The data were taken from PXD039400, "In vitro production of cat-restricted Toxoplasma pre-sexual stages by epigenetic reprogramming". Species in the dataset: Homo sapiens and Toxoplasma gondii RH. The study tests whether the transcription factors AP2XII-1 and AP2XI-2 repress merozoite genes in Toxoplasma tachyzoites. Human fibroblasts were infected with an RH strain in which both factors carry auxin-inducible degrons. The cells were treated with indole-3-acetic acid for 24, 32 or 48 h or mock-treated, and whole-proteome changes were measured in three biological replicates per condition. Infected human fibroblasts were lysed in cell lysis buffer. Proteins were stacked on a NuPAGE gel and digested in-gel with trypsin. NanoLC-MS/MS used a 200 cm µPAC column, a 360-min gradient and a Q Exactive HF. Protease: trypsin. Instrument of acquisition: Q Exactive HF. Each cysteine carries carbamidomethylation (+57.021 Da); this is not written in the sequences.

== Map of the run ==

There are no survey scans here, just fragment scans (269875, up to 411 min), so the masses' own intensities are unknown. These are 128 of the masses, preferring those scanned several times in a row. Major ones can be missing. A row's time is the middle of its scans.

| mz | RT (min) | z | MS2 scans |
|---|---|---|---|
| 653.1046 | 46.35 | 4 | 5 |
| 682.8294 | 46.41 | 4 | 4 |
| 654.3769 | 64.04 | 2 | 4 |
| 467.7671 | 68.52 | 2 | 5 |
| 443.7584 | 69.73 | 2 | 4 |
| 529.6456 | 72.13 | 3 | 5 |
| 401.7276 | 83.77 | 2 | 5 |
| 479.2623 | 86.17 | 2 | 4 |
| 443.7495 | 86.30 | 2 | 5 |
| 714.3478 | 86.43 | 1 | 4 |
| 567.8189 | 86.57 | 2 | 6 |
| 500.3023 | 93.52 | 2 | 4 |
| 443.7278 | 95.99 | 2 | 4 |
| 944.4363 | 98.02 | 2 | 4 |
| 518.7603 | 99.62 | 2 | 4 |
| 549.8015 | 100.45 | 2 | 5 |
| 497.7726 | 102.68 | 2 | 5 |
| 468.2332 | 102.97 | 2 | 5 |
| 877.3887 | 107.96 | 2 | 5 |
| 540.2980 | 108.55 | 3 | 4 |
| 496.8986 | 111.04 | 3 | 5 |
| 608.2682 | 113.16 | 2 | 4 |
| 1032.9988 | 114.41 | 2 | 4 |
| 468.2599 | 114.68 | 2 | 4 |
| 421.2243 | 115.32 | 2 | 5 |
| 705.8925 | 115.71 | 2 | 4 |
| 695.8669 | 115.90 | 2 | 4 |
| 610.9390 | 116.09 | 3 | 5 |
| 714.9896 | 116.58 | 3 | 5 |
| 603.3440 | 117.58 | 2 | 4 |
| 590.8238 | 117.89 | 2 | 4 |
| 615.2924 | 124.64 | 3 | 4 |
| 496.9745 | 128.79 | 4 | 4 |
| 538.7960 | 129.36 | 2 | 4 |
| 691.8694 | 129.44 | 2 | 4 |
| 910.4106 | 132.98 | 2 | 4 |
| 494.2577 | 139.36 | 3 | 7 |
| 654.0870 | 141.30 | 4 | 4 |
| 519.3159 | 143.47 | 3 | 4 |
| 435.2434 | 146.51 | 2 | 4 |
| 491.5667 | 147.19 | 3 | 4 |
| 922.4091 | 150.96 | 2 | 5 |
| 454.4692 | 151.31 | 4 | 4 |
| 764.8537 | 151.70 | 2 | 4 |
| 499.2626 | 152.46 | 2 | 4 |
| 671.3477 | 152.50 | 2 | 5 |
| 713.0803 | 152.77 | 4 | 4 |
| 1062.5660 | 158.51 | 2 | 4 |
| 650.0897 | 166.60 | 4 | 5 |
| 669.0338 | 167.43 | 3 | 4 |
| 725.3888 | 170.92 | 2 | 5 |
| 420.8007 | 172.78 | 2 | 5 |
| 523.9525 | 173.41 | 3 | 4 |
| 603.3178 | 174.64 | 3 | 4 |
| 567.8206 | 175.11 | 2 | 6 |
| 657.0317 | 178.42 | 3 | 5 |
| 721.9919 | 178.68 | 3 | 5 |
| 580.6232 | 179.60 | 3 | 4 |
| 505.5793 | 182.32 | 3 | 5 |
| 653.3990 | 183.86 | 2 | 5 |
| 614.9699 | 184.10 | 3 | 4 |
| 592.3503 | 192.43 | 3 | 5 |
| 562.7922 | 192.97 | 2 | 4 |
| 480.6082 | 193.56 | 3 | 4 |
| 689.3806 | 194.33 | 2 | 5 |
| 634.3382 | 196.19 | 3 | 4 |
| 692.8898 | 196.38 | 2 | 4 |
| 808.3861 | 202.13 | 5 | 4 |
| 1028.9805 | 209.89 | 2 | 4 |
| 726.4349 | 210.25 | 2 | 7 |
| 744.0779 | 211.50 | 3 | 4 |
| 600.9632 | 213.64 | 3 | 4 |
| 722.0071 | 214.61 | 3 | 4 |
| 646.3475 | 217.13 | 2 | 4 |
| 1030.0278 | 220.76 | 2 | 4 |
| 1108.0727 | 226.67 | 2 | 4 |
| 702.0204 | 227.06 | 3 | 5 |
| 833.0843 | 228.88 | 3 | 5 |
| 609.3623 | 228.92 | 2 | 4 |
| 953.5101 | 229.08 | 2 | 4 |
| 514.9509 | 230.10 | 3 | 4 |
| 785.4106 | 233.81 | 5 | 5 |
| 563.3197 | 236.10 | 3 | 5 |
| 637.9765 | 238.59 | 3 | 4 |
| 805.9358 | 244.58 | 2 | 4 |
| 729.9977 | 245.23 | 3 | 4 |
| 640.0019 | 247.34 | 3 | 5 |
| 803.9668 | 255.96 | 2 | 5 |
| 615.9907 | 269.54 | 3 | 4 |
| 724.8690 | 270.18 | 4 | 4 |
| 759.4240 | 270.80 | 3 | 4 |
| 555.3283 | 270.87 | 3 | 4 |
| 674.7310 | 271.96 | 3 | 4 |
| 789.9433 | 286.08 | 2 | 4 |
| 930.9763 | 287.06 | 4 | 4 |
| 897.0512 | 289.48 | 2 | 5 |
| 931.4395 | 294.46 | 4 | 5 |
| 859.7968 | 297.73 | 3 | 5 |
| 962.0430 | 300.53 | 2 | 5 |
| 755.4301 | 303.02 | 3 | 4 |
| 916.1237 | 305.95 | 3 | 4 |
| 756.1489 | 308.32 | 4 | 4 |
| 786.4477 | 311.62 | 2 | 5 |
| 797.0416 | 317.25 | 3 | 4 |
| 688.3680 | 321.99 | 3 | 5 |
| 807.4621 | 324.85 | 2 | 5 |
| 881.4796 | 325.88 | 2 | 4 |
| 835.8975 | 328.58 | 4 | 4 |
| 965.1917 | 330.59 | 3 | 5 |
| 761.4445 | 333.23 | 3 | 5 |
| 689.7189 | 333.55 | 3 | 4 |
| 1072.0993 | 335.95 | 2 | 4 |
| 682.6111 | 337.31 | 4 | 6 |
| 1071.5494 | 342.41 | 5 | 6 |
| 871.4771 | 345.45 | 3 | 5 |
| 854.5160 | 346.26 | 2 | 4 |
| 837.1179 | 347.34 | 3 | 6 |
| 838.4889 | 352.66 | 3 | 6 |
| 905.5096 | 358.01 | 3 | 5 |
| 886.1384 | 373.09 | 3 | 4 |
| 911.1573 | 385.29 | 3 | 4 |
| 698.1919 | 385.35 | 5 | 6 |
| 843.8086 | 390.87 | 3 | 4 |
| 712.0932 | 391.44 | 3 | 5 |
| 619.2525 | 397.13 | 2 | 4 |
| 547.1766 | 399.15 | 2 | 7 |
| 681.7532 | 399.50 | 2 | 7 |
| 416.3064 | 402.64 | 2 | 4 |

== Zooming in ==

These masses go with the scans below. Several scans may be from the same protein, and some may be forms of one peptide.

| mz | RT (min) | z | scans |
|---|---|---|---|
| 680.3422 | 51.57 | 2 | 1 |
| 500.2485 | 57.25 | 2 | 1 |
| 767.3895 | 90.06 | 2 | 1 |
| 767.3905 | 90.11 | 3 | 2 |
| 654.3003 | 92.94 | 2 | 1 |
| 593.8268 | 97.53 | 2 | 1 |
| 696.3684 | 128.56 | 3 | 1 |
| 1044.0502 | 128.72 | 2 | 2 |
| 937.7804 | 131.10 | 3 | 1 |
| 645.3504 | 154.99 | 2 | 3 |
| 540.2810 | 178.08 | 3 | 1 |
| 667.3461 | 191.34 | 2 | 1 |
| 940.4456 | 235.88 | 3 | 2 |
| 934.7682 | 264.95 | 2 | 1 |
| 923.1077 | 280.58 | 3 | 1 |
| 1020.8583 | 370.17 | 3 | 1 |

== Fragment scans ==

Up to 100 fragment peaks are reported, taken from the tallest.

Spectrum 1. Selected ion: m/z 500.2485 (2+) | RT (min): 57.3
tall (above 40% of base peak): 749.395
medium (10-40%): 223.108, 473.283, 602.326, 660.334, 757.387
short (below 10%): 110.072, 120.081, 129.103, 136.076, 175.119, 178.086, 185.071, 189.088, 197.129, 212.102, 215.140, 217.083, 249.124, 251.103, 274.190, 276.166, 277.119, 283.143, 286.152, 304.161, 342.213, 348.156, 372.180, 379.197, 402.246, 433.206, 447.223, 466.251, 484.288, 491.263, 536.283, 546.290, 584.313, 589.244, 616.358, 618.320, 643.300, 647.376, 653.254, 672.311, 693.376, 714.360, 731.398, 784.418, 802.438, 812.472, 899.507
Ranking:
* SYFEAVQR [very high]
Source protein: DnaK family domain containing protein (BN1205_012935, A0A125YRM9, Toxoplasma gondii)
Peak annotations:
mz,ion
120.08,imm F
136.08,imm Y
175.12,y1+
223.11,a2+
249.12,FE-CO internal
251.10,b2+
277.12,FE internal
286.15,y2-NH3+
348.16,FEA internal
402.25,y3+
447.22,FEAV internal
473.28,y4+
584.31,y5-H2O+
602.33,y5+
749.40,y6+
Another precursor seems to contribute: ELPNIEER (2+, m/z 500.26): y2+ 304.16, y3+ 433.21, y4+ 546.29, y5+ 660.33, y6+ 757.39

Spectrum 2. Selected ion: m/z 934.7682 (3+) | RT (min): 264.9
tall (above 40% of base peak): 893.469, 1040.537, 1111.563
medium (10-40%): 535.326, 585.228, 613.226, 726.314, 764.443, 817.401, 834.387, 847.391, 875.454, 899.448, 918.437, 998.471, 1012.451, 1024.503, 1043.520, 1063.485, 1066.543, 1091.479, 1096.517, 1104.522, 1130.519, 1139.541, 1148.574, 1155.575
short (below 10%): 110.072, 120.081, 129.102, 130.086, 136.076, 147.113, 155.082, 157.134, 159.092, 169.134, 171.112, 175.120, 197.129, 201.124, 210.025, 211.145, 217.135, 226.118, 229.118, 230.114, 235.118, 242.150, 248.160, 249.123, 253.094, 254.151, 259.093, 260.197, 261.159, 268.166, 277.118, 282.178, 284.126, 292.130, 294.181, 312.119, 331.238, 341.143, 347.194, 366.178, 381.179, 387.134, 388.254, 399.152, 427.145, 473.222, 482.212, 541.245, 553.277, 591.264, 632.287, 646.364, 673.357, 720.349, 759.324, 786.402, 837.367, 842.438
Ranking:
* [-17.0265]-QAEDWLLDHPDADTTAFETQFGALK [very high]
Source protein: DnaK family domain containing protein (BN1205_012935, A0A125YRM9, Toxoplasma gondii)
Peak annotations:
mz,ion
110.07,imm H
120.08,imm F
129.10,y1-H2O+
130.09,y1-NH3+
147.11,y1+
155.08,a2+
159.09,imm W
201.12,LD-CO internal
229.12,LD internal
230.11,TQ internal
235.12,HP internal
242.15,GAL internal
249.12,FE-CO internal
253.09,DH internal
260.20,y2+
268.17,y5++
277.12,FE internal
284.13,a3+
312.12,b3+
331.24,y3+
366.18,LDH internal
388.25,y4+
399.15,a4+
427.15,b4+
535.33,y5+
585.23,a5+
613.23,b5+
646.36,y6-NH3+
726.31,b6+
764.44,y7+
837.37,b15-H2O++
847.39,y16-H2O++
875.45,y8-H2O+
893.47,y8+
1040.54,y9+
1063.49,a9+
1091.48,b9+
1111.56,y10+

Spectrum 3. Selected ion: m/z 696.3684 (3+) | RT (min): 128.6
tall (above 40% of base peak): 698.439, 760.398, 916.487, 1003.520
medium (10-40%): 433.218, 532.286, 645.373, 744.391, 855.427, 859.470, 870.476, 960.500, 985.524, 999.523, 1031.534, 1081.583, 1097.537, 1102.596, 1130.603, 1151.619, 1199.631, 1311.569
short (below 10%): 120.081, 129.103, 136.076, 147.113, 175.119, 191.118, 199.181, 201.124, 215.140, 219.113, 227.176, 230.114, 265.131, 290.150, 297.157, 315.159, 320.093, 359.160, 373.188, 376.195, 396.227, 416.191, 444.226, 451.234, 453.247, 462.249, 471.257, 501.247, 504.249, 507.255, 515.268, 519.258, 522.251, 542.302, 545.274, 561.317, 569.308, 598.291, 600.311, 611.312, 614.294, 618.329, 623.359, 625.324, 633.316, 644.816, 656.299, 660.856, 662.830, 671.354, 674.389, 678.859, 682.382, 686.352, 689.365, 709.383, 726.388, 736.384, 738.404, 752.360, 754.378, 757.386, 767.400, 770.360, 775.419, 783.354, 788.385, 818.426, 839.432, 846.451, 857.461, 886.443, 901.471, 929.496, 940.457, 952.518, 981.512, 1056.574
Ranking:
* AFATAGVAPAQVSGVDIVGGGSR [very high]
Source protein: DnaK family domain containing protein (BN1205_012935, A0A125YRM9, Toxoplasma gondii)
Peak annotations:
mz,ion
120.08,imm F
175.12,y1+
191.12,a2+
219.11,b2+
290.15,b3+
297.16,PAQ internal
359.16,SGVD internal
373.19,b4-H2O+
376.20,y4+
396.23,PAQV internal
416.19,y5-NH3+
433.22,y5+
444.23,b5-H2O+
501.25,b6-H2O+
519.26,b6+
532.29,y6+
600.31,b7-H2O+
618.33,b7+
645.37,y7+
671.35,b8-H2O+
689.37,b8+
726.39,y16-H2O++
760.40,y8+
857.46,b10+
859.47,y9+
916.49,y10+
985.52,b11+
999.52,y22-H2O++
1003.52,y11+
1102.60,y12+
Another precursor seems to contribute: TQDSLQNVTVELSTHGDLK (3+, m/z 695.69): y1+ 147.11, b2+ 230.11, y5+ 569.31, y7+ 757.39, y8+ 870.48, y11+ 1199.63

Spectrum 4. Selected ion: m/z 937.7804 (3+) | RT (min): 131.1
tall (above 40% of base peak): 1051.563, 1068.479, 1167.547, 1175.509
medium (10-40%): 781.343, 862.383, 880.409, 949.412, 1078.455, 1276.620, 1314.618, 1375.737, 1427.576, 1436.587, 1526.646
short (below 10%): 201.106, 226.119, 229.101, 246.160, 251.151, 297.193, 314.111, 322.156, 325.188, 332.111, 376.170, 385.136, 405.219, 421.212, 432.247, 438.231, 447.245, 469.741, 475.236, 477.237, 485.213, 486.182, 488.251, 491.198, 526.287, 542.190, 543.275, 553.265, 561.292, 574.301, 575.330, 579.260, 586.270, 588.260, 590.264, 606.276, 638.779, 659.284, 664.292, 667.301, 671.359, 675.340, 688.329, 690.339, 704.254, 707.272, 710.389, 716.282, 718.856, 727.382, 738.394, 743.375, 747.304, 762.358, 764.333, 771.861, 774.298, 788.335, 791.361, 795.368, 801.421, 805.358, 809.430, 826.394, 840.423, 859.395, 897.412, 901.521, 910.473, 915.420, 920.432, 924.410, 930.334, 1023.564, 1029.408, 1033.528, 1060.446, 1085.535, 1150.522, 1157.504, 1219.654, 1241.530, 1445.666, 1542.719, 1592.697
Ranking:
* HLPQVYAELPAGVCTPESGDEEGEVK [very high]
Source protein: DnaK family domain containing protein (BN1205_012935, A0A125YRM9, Toxoplasma gondii)
Peak annotations:
mz,ion
226.12,PQ internal
251.15,b2+
325.19,PQV internal
405.22,b7++
432.25,y4+
469.74,b8++
477.24,YAEL internal
486.18,PESGD internal
488.25,PQVY internal
526.29,b9++
543.28,y5-H2O+
561.29,y5+
575.33,b5+
579.26,y11-H2O++
586.27,PAGVCT internal
588.26,y11++
638.78,y12++
688.33,PQVYAE internal
690.34,y6+
738.39,b6+
788.34,y7-NH3+
805.36,y7+
809.43,b7+
862.38,y8+
949.41,y9+
1023.56,a9+
1051.56,b9+
1060.45,y10-H2O+
1078.46,y10+
1157.50,y11-H2O+
1175.51,y11+
1219.65,b11+
1375.74,b13+
1436.59,y13+
1592.70,y15+
Another precursor seems to contribute: DDTPMFVMGVNNDQYK (2+, m/z 937.41): b3+ 332.11, y4+ 553.27, b6+ 707.27, y9+ 1068.48, y10+ 1167.55, y11+ 1314.62, y12+ 1445.67, y13+ 1542.72

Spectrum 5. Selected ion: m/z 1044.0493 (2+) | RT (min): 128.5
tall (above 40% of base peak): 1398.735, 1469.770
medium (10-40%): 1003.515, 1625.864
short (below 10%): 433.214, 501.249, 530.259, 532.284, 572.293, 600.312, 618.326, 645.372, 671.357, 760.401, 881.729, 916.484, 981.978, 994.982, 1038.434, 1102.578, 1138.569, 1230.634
Same neutral mass as scan 3, in a different charge state and at about the same time. The peaks in common include that scan's b7+, y5+, y6+, y7+, y8+, y10+, y11+ and y12+.
Ranking:
* AFATAGVAPAQVSGVDIVGGGSR [very high]
Source protein: DnaK family domain containing protein (BN1205_012935, A0A125YRM9, Toxoplasma gondii)
Peak annotations:
mz,ion
433.21,y5+
501.25,b6-H2O+
532.28,y6+
600.31,b7-H2O+
618.33,b7+
645.37,y7+
671.36,b8-H2O+
760.40,y8+
916.48,y10+
1003.52,y11+
1102.58,y12+
1230.63,y13+
1398.74,y15+
1469.77,y16+
1625.86,y18+

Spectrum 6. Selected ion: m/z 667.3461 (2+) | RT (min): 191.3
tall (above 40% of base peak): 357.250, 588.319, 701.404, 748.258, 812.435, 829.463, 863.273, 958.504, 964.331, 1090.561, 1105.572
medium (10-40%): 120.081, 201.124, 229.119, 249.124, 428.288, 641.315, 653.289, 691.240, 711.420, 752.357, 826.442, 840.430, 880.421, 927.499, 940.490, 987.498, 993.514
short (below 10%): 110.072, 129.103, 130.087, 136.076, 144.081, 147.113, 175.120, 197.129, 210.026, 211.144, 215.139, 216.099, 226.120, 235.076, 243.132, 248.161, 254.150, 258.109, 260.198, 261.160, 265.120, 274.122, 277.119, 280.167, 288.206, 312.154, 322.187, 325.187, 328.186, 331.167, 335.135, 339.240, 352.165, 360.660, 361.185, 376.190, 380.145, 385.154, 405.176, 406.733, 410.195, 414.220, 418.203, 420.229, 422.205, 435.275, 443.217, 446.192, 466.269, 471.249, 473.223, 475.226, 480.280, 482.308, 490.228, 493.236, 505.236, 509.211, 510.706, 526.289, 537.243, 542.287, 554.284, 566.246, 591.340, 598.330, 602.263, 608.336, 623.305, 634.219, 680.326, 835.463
Ranking:
* DLFEQLCAPLK [very high]
Source protein: DnaK family domain containing protein (BN1205_012935, A0A125YRM9, Toxoplasma gondii)
Peak annotations:
mz,ion
120.08,imm F
129.10,y1-H2O+
130.09,y1-NH3+
147.11,y1+
201.12,a2+
211.14,PL internal
229.12,b2+
249.12,FE-CO internal
258.11,EQ internal
260.20,y2+
261.16,LF internal
274.12,LC internal
277.12,FE internal
339.24,y3-H2O+
357.25,y3+
376.19,b3+
405.18,FEQ internal
428.29,y4+
505.24,b4+
588.32,y5+
701.40,y6+
812.44,y7-NH3+
829.46,y7+
940.49,y8-H2O+
958.50,y8+
1105.57,y9+

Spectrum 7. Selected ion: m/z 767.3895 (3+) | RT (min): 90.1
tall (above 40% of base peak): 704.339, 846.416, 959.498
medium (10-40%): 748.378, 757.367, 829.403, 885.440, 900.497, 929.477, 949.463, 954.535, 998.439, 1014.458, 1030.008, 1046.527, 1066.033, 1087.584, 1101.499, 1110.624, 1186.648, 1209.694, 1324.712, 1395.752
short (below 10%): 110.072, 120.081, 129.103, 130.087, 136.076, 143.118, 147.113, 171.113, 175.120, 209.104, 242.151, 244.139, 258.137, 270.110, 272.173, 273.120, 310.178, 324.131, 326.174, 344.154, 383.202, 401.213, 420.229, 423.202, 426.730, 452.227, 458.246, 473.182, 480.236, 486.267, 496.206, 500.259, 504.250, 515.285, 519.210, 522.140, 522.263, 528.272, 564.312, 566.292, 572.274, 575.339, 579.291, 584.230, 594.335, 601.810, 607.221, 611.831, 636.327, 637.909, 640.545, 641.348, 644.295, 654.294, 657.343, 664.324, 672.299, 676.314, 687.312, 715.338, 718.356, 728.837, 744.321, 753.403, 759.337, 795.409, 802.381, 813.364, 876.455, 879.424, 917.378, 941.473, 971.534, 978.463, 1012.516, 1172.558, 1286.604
Ranking:
* VAASNAQEDLDVKLPNSQCIK [high]
Source protein: DnaK family domain containing protein (BN1205_012935, A0A125YRM9, Toxoplasma gondii)
Peak annotations:
mz,ion
129.10,y1-H2O+
130.09,y1-NH3+
143.12,a2+
147.11,y1+
171.11,b2+
242.15,b3+
273.12,ASN internal
420.23,y3+
846.42,y7+
885.44,y15-NH3++
929.48,y16++
959.50,y8+
1030.01,y18++
1087.58,y9+

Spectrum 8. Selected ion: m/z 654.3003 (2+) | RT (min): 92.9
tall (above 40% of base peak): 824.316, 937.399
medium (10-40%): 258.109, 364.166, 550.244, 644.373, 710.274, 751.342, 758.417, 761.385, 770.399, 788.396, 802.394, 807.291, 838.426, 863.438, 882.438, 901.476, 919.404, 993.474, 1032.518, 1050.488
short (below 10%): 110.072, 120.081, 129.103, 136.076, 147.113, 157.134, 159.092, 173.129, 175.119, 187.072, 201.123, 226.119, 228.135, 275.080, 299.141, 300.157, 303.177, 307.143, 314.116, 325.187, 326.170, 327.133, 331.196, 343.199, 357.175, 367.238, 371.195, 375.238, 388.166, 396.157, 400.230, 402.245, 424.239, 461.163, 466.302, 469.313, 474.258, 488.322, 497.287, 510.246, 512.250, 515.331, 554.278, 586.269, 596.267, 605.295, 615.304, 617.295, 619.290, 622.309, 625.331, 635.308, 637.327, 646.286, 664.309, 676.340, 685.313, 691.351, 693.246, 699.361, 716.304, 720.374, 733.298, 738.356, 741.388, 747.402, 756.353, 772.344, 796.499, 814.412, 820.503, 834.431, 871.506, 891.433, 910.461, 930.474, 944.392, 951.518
Ranking:
* ADALLNCWGCK [very high]
Source protein: DnaK family domain containing protein (BN1205_012935, A0A125YRM9, Toxoplasma gondii)
Peak annotations:
mz,ion
129.10,y1-H2O+
147.11,y1+
159.09,imm W
187.07,b2+
258.11,b3+
300.16,DAL internal
307.14,y2+
343.20,a4+
364.17,y3+
371.20,b4+
388.17,LNC internal
461.16,NCW internal
550.24,y4+
693.25,y5-NH3+
710.27,y5+
807.29,y6-NH3+
824.32,y6+
937.40,y7+
1050.49,y8+
Another precursor seems to contribute: GDWGNREEM[+15.9949]INELVQR (3+, m/z 654.65): y1+ 175.12, y2+ 303.18, y3+ 402.25, y4+ 515.33, y5+ 644.37, y6+ 758.42, y7+ 871.51, b8+ 944.39

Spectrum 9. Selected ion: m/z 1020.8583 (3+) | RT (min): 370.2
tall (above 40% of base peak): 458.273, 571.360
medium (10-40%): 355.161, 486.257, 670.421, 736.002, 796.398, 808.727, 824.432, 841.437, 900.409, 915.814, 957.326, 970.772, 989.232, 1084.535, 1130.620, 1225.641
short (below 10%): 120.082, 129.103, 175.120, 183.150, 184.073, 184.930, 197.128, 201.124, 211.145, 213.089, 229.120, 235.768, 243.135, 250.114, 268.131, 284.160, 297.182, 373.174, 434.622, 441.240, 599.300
Ranking:
* DLSGLPDTTLALEGFLQDEM[+15.9949]DLVLPVSR [high]
Source protein: DnaK family domain containing protein (BN1205_012935, A0A125YRM9, Toxoplasma gondii)
Peak annotations:
mz,ion
120.08,imm F
175.12,y1+
183.15,LP-CO internal
197.13,PV internal
201.12,a2+
211.15,LP internal
213.09,PD internal
229.12,b2+
243.14,LE internal
284.16,PVS internal
355.16,b4-H2O+
373.17,b4+
441.24,y4-NH3+
458.27,y4+
486.26,b5+
571.36,y5+
670.42,y6+
915.81,y25+++
1225.64,y11-CH4SO+

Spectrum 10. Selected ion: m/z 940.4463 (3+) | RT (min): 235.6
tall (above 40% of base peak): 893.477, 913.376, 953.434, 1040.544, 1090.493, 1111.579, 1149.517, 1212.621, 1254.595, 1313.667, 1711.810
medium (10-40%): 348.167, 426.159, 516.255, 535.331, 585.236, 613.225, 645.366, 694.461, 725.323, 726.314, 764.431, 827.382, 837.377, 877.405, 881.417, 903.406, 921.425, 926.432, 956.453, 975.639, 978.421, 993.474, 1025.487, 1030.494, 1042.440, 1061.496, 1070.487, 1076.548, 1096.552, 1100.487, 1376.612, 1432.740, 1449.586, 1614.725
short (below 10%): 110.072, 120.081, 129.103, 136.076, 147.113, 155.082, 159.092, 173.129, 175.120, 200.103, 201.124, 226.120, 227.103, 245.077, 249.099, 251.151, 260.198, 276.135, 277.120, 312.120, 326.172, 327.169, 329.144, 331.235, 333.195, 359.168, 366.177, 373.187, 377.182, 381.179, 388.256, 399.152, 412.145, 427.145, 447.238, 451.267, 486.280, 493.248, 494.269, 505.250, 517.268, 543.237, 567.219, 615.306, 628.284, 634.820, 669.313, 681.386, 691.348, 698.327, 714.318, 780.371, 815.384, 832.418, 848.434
Compared with scan 2, this peptide measures about 17.03 Da heavier. The peaks in common include scan 2's y2+, y3+, y4+, y5+, y7+, y8+, y9+ and y10+. Shifted by that mass: that scan's b3+ to 329.14.
Ranking:
* QAEDWLLDHPDADTTAFETQFGALK [very high]
Source protein: DnaK family domain containing protein (BN1205_012935, A0A125YRM9, Toxoplasma gondii)
Peak annotations:
mz,ion
110.07,imm H
120.08,imm F
129.10,y1-H2O+
147.11,y1+
159.09,imm W
200.10,b2+
245.08,ED internal
260.20,y2+
276.14,QF internal
277.12,FE internal
312.12,b3-NH3+
329.14,b3+
331.24,y3+
366.18,LDH internal
377.18,TQF internal
388.26,y4+
399.15,PDAD internal
426.16,b4-H2O+
427.15,b4-NH3+
447.24,y8++
535.33,y5+
613.23,b5-NH3+
725.32,b6-H2O+
726.31,b6-NH3+
764.43,y7+
893.48,y8+
953.43,b8-H2O+
1030.49,y19-NH3++
1040.54,y9+
1090.49,b9-H2O+
1111.58,y10+
1212.62,y11+
1313.67,y12+
1711.81,y16+

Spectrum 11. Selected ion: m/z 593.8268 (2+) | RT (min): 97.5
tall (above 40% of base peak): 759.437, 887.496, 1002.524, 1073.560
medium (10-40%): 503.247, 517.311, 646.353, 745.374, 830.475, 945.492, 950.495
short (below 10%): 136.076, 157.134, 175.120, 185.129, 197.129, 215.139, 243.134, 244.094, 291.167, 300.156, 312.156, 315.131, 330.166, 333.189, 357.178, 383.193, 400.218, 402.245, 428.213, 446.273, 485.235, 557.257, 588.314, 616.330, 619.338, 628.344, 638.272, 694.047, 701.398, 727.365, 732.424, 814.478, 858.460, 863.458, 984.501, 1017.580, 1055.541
Ranking:
* LADGALEALSAR [very high]
Source protein: DnaK family domain containing protein (BN1205_012935, A0A125YRM9, Toxoplasma gondii)
Peak annotations:
mz,ion
157.13,a2+
175.12,y1+
185.13,b2+
215.14,LE-CO internal
243.13,LE internal
244.09,ADG internal
300.16,b3+
315.13,ADGA internal
333.19,y3+
357.18,b4+
400.22,a5+
428.21,b5+
446.27,y4+
517.31,y5+
628.34,y6-H2O+
646.35,y6+
759.44,y7+
830.48,y8+
887.50,y9+
1002.52,y10+
1055.54,y11-H2O+
1073.56,y11+

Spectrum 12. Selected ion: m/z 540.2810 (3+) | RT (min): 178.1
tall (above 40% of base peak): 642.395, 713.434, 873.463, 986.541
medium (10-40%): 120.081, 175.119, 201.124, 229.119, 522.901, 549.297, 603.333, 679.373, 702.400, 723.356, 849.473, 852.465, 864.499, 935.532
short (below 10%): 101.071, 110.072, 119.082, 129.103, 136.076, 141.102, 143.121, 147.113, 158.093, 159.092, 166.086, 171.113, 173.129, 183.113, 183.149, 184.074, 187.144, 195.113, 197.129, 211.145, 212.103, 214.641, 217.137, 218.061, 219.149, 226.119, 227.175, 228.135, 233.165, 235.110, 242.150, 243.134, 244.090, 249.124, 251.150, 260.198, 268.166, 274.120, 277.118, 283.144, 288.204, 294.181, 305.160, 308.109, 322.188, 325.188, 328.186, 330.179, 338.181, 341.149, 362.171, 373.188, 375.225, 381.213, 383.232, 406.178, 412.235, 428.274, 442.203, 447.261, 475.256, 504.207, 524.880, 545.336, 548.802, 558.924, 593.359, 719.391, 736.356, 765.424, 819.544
Compared with scan 6, this peptide measures about 285.14 Da heavier. Recurring here: that scan's b2+. Moved by the same mass: that scan's y2+ to 545.34 (y4+ here), y3+ to 642.40 (y5+ here), y4+ to 713.43 (y6+ here), y5+ to 873.46 (y7+ here), y6+ to 986.54 (y8+ here).
Ranking:
* DLFEQLCAPLKER [very high]
Source protein: DnaK family domain containing protein (BN1205_012935, A0A125YRM9, Toxoplasma gondii)
Peak annotations:
mz,ion
101.07,imm Q
120.08,imm F
158.09,y1-NH3+
175.12,y1+
183.15,PL-CO internal
201.12,a2+
211.15,PL internal
229.12,b2+
242.15,QL internal
249.12,FE-CO internal
274.12,LC internal
277.12,FE internal
545.34,y4+
548.80,y9-H2O++
549.30,y9-NH3++
642.40,y5+
713.43,y6+
873.46,y7+
986.54,y8+

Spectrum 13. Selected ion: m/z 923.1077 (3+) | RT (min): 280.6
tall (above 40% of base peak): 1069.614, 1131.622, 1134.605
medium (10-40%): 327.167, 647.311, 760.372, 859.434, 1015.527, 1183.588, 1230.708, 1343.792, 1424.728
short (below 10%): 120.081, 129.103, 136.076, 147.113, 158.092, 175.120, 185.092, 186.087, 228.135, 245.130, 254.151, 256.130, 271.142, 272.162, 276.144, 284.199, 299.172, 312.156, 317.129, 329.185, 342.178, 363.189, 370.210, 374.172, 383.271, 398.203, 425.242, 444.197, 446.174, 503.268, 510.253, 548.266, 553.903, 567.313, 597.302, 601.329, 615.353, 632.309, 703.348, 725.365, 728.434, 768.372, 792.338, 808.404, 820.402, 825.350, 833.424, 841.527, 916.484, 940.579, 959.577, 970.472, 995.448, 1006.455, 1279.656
Ranking:
* NAMESYLFQMQGALSGAHAHLFTDK [high]
Source protein: DnaK family domain containing protein (BN1205_012935, A0A125YRM9, Toxoplasma gondii)
Peak annotations:
mz,ion
120.08,imm F
129.10,y1-H2O+
136.08,imm Y
147.11,y1+
158.09,a2+
186.09,b2+
317.13,b3+
363.19,y3+
446.17,b4+
510.25,y4+
833.42,y16-H2O++
995.45,b19-H2O++
1183.59,y11+
1279.66,y12-NH3+
1424.73,y14+

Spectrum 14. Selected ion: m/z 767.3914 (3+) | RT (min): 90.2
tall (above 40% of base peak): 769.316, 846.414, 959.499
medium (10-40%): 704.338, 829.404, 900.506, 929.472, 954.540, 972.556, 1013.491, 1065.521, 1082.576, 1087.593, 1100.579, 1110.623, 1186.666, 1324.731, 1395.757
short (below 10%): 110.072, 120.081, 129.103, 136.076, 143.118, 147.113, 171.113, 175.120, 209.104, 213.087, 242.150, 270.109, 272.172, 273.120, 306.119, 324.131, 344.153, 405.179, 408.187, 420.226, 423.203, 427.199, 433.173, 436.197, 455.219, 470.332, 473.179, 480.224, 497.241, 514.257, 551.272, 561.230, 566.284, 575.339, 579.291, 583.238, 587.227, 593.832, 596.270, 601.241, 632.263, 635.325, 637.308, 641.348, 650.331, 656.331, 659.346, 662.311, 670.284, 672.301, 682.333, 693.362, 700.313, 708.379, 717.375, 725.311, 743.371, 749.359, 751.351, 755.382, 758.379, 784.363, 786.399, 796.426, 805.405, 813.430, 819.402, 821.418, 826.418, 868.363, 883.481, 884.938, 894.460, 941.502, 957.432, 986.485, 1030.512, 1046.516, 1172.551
The same precursor as scan 7 and at about the same time. Recurring here: that scan's b2+, b3+, y1+, y3+, y7+, y8+, y9+ and y16++.
Ranking:
* VAASNAQEDLDVKLPNSQCIK [very high]
Source protein: DnaK family domain containing protein (BN1205_012935, A0A125YRM9, Toxoplasma gondii)
Peak annotations:
mz,ion
129.10,y1-H2O+
143.12,a2+
147.11,y1+
171.11,b2+
242.15,b3+
273.12,ASN internal
420.23,y3+
497.24,b6-NH3+
514.26,b6+
587.23,PNSQC internal
593.83,y10++
635.33,y5+
700.31,PNSQCI internal
749.36,y6+
821.42,y14-NH3++
846.41,y7+
868.36,b9-H2O+
884.94,y15-H2O++
929.47,y16++
941.50,y8-H2O+
959.50,y8+
986.49,y17++
1065.52,y19++
1087.59,y9+
1186.67,y10+
Another precursor seems to contribute: DPGYQAPIDESLVK (2+, m/z 766.39): b2+ 213.09, b3+ 270.11, b4+ 433.17, b5+ 561.23, y5+ 575.34, b6+ 632.26, y8+ 900.51, b9+ 957.43

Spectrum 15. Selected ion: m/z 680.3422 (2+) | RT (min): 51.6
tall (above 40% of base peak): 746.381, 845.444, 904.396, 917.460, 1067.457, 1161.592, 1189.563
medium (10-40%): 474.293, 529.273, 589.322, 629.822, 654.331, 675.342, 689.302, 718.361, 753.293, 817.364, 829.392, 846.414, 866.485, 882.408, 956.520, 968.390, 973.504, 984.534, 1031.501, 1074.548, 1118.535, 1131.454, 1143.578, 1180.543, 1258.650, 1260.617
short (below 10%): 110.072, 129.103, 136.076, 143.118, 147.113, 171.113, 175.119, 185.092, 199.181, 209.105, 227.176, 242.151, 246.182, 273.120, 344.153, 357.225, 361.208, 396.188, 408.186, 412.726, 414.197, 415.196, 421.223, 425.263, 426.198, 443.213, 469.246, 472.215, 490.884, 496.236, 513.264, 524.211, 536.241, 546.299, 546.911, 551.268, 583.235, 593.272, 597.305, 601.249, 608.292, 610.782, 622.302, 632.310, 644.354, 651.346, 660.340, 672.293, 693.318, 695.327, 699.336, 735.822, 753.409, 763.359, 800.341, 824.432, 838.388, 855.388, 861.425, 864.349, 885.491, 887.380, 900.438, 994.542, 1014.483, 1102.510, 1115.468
Relative to scan 7, this peptide measures about 940.48 Da lighter. The peaks in common include that scan's b2+, b3+ and y1+.
Ranking:
* VAASNAQEDLDVK [very high]
Source protein: DnaK family domain containing protein (BN1205_012935, A0A125YRM9, Toxoplasma gondii)
Peak annotations:
mz,ion
129.10,y1-H2O+
143.12,a2+
147.11,y1+
171.11,b2+
242.15,b3+
246.18,y2+
273.12,ASN internal
361.21,y3+
426.20,b5-NH3+
443.21,DLDV internal
474.29,y4+
589.32,y5+
718.36,y6+
829.39,y7-NH3+
846.41,y7+
900.44,y8-NH3+
917.46,y8+
1014.48,y9-NH3+
1031.50,y9+
1118.54,y10+
1189.56,y11+
1260.62,y12+
Another precursor seems to contribute: ILYSQCGDVM[+15.9949]R (2+, m/z 679.32): y1+ 175.12, b2+ 227.18, y3+ 421.22, y5+ 593.27, y8+ 968.39, y9+ 1131.45

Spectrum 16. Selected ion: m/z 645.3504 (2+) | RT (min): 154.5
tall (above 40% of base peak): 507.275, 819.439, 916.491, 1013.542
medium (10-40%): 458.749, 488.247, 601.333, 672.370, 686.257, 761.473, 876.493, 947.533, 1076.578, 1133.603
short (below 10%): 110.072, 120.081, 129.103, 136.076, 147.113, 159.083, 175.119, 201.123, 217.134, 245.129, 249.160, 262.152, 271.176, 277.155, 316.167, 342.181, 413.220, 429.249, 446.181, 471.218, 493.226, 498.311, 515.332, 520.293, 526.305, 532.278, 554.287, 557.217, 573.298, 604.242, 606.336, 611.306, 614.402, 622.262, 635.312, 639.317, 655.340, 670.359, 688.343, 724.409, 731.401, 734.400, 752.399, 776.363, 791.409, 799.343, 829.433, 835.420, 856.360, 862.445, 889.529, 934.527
Ranking:
* YLPPFALPESR [very high]
Source protein: DnaK family domain containing protein (BN1205_012935, A0A125YRM9, Toxoplasma gondii)
Peak annotations:
mz,ion
120.08,imm F
136.08,imm Y
175.12,y1+
217.13,PF-CO internal
245.13,PF internal
249.16,a2+
262.15,y2+
277.16,b2+
316.17,PFA internal
342.18,PPF internal
413.22,PPFA internal
429.25,PFAL internal
458.75,y8++
471.22,y4-NH3+
488.25,y4+
507.28,y9++
526.31,PPFAL internal
601.33,y5+
655.34,y6-NH3+
672.37,y6+
819.44,y7+
916.49,y8+
1013.54,y9+
Another precursor seems to contribute: HSM[+15.9949]GQEIGEADFVNIIR (3+, m/z 644.65): y4+ 515.33, b5+ 557.22, y5+ 614.40, b6+ 686.26, y6+ 761.47, b7+ 799.34, b8+ 856.36, y7+ 876.49, y8+ 947.53, y9+ 1076.58, y10+ 1133.60

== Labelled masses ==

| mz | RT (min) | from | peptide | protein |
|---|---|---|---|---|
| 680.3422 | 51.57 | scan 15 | VAASNAQEDLDVK | DnaK family domain containing protein (A0A125YRM9) |
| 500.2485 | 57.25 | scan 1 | SYFEAVQR | DnaK family domain containing protein (A0A125YRM9) |
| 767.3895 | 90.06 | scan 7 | VAASNAQEDLDVKLPNSQCIK | DnaK family domain containing protein (A0A125YRM9) |
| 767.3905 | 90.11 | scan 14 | VAASNAQEDLDVKLPNSQCIK | DnaK family domain containing protein (A0A125YRM9) |
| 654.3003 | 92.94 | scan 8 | ADALLNCWGCK | DnaK family domain containing protein (A0A125YRM9) |
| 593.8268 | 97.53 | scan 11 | LADGALEALSAR | DnaK family domain containing protein (A0A125YRM9) |
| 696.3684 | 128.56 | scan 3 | AFATAGVAPAQVSGVDIVGGGSR | DnaK family domain containing protein (A0A125YRM9) |
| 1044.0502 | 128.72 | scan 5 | AFATAGVAPAQVSGVDIVGGGSR | DnaK family domain containing protein (A0A125YRM9) |
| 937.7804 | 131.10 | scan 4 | HLPQVYAELPAGVCTPESGDEEGEVK | DnaK family domain containing protein (A0A125YRM9) |
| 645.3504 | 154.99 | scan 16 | YLPPFALPESR | DnaK family domain containing protein (A0A125YRM9) |
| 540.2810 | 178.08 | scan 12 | DLFEQLCAPLKER | DnaK family domain containing protein (A0A125YRM9) |
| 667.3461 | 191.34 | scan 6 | DLFEQLCAPLK | DnaK family domain containing protein (A0A125YRM9) |
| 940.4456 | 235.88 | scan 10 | QAEDWLLDHPDADTTAFETQFGALK | DnaK family domain containing protein (A0A125YRM9) |
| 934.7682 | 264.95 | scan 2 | [-17.0265]-QAEDWLLDHPDADTTAFETQFGALK | DnaK family domain containing protein (A0A125YRM9) |
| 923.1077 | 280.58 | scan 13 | NAMESYLFQMQGALSGAHAHLFTDK | DnaK family domain containing protein (A0A125YRM9) |
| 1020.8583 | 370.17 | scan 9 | DLSGLPDTTLALEGFLQDEM[+15.9949]DLVLPVSR | DnaK family domain containing protein (A0A125YRM9) |

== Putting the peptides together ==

- Scans 1, 2, 3, 4, 5, 6, 7, 8, 9, 10, 11, 12, 13, 14, 15 and 16: 13 peptides of DnaK family domain containing protein (BN1205_012935, A0A125YRM9, Toxoplasma gondii). These scans cover residues 272-308, 403-443, 451-473, 518-540, 556-580, 589-613, 622-629 and 644-664 of its 827 residues.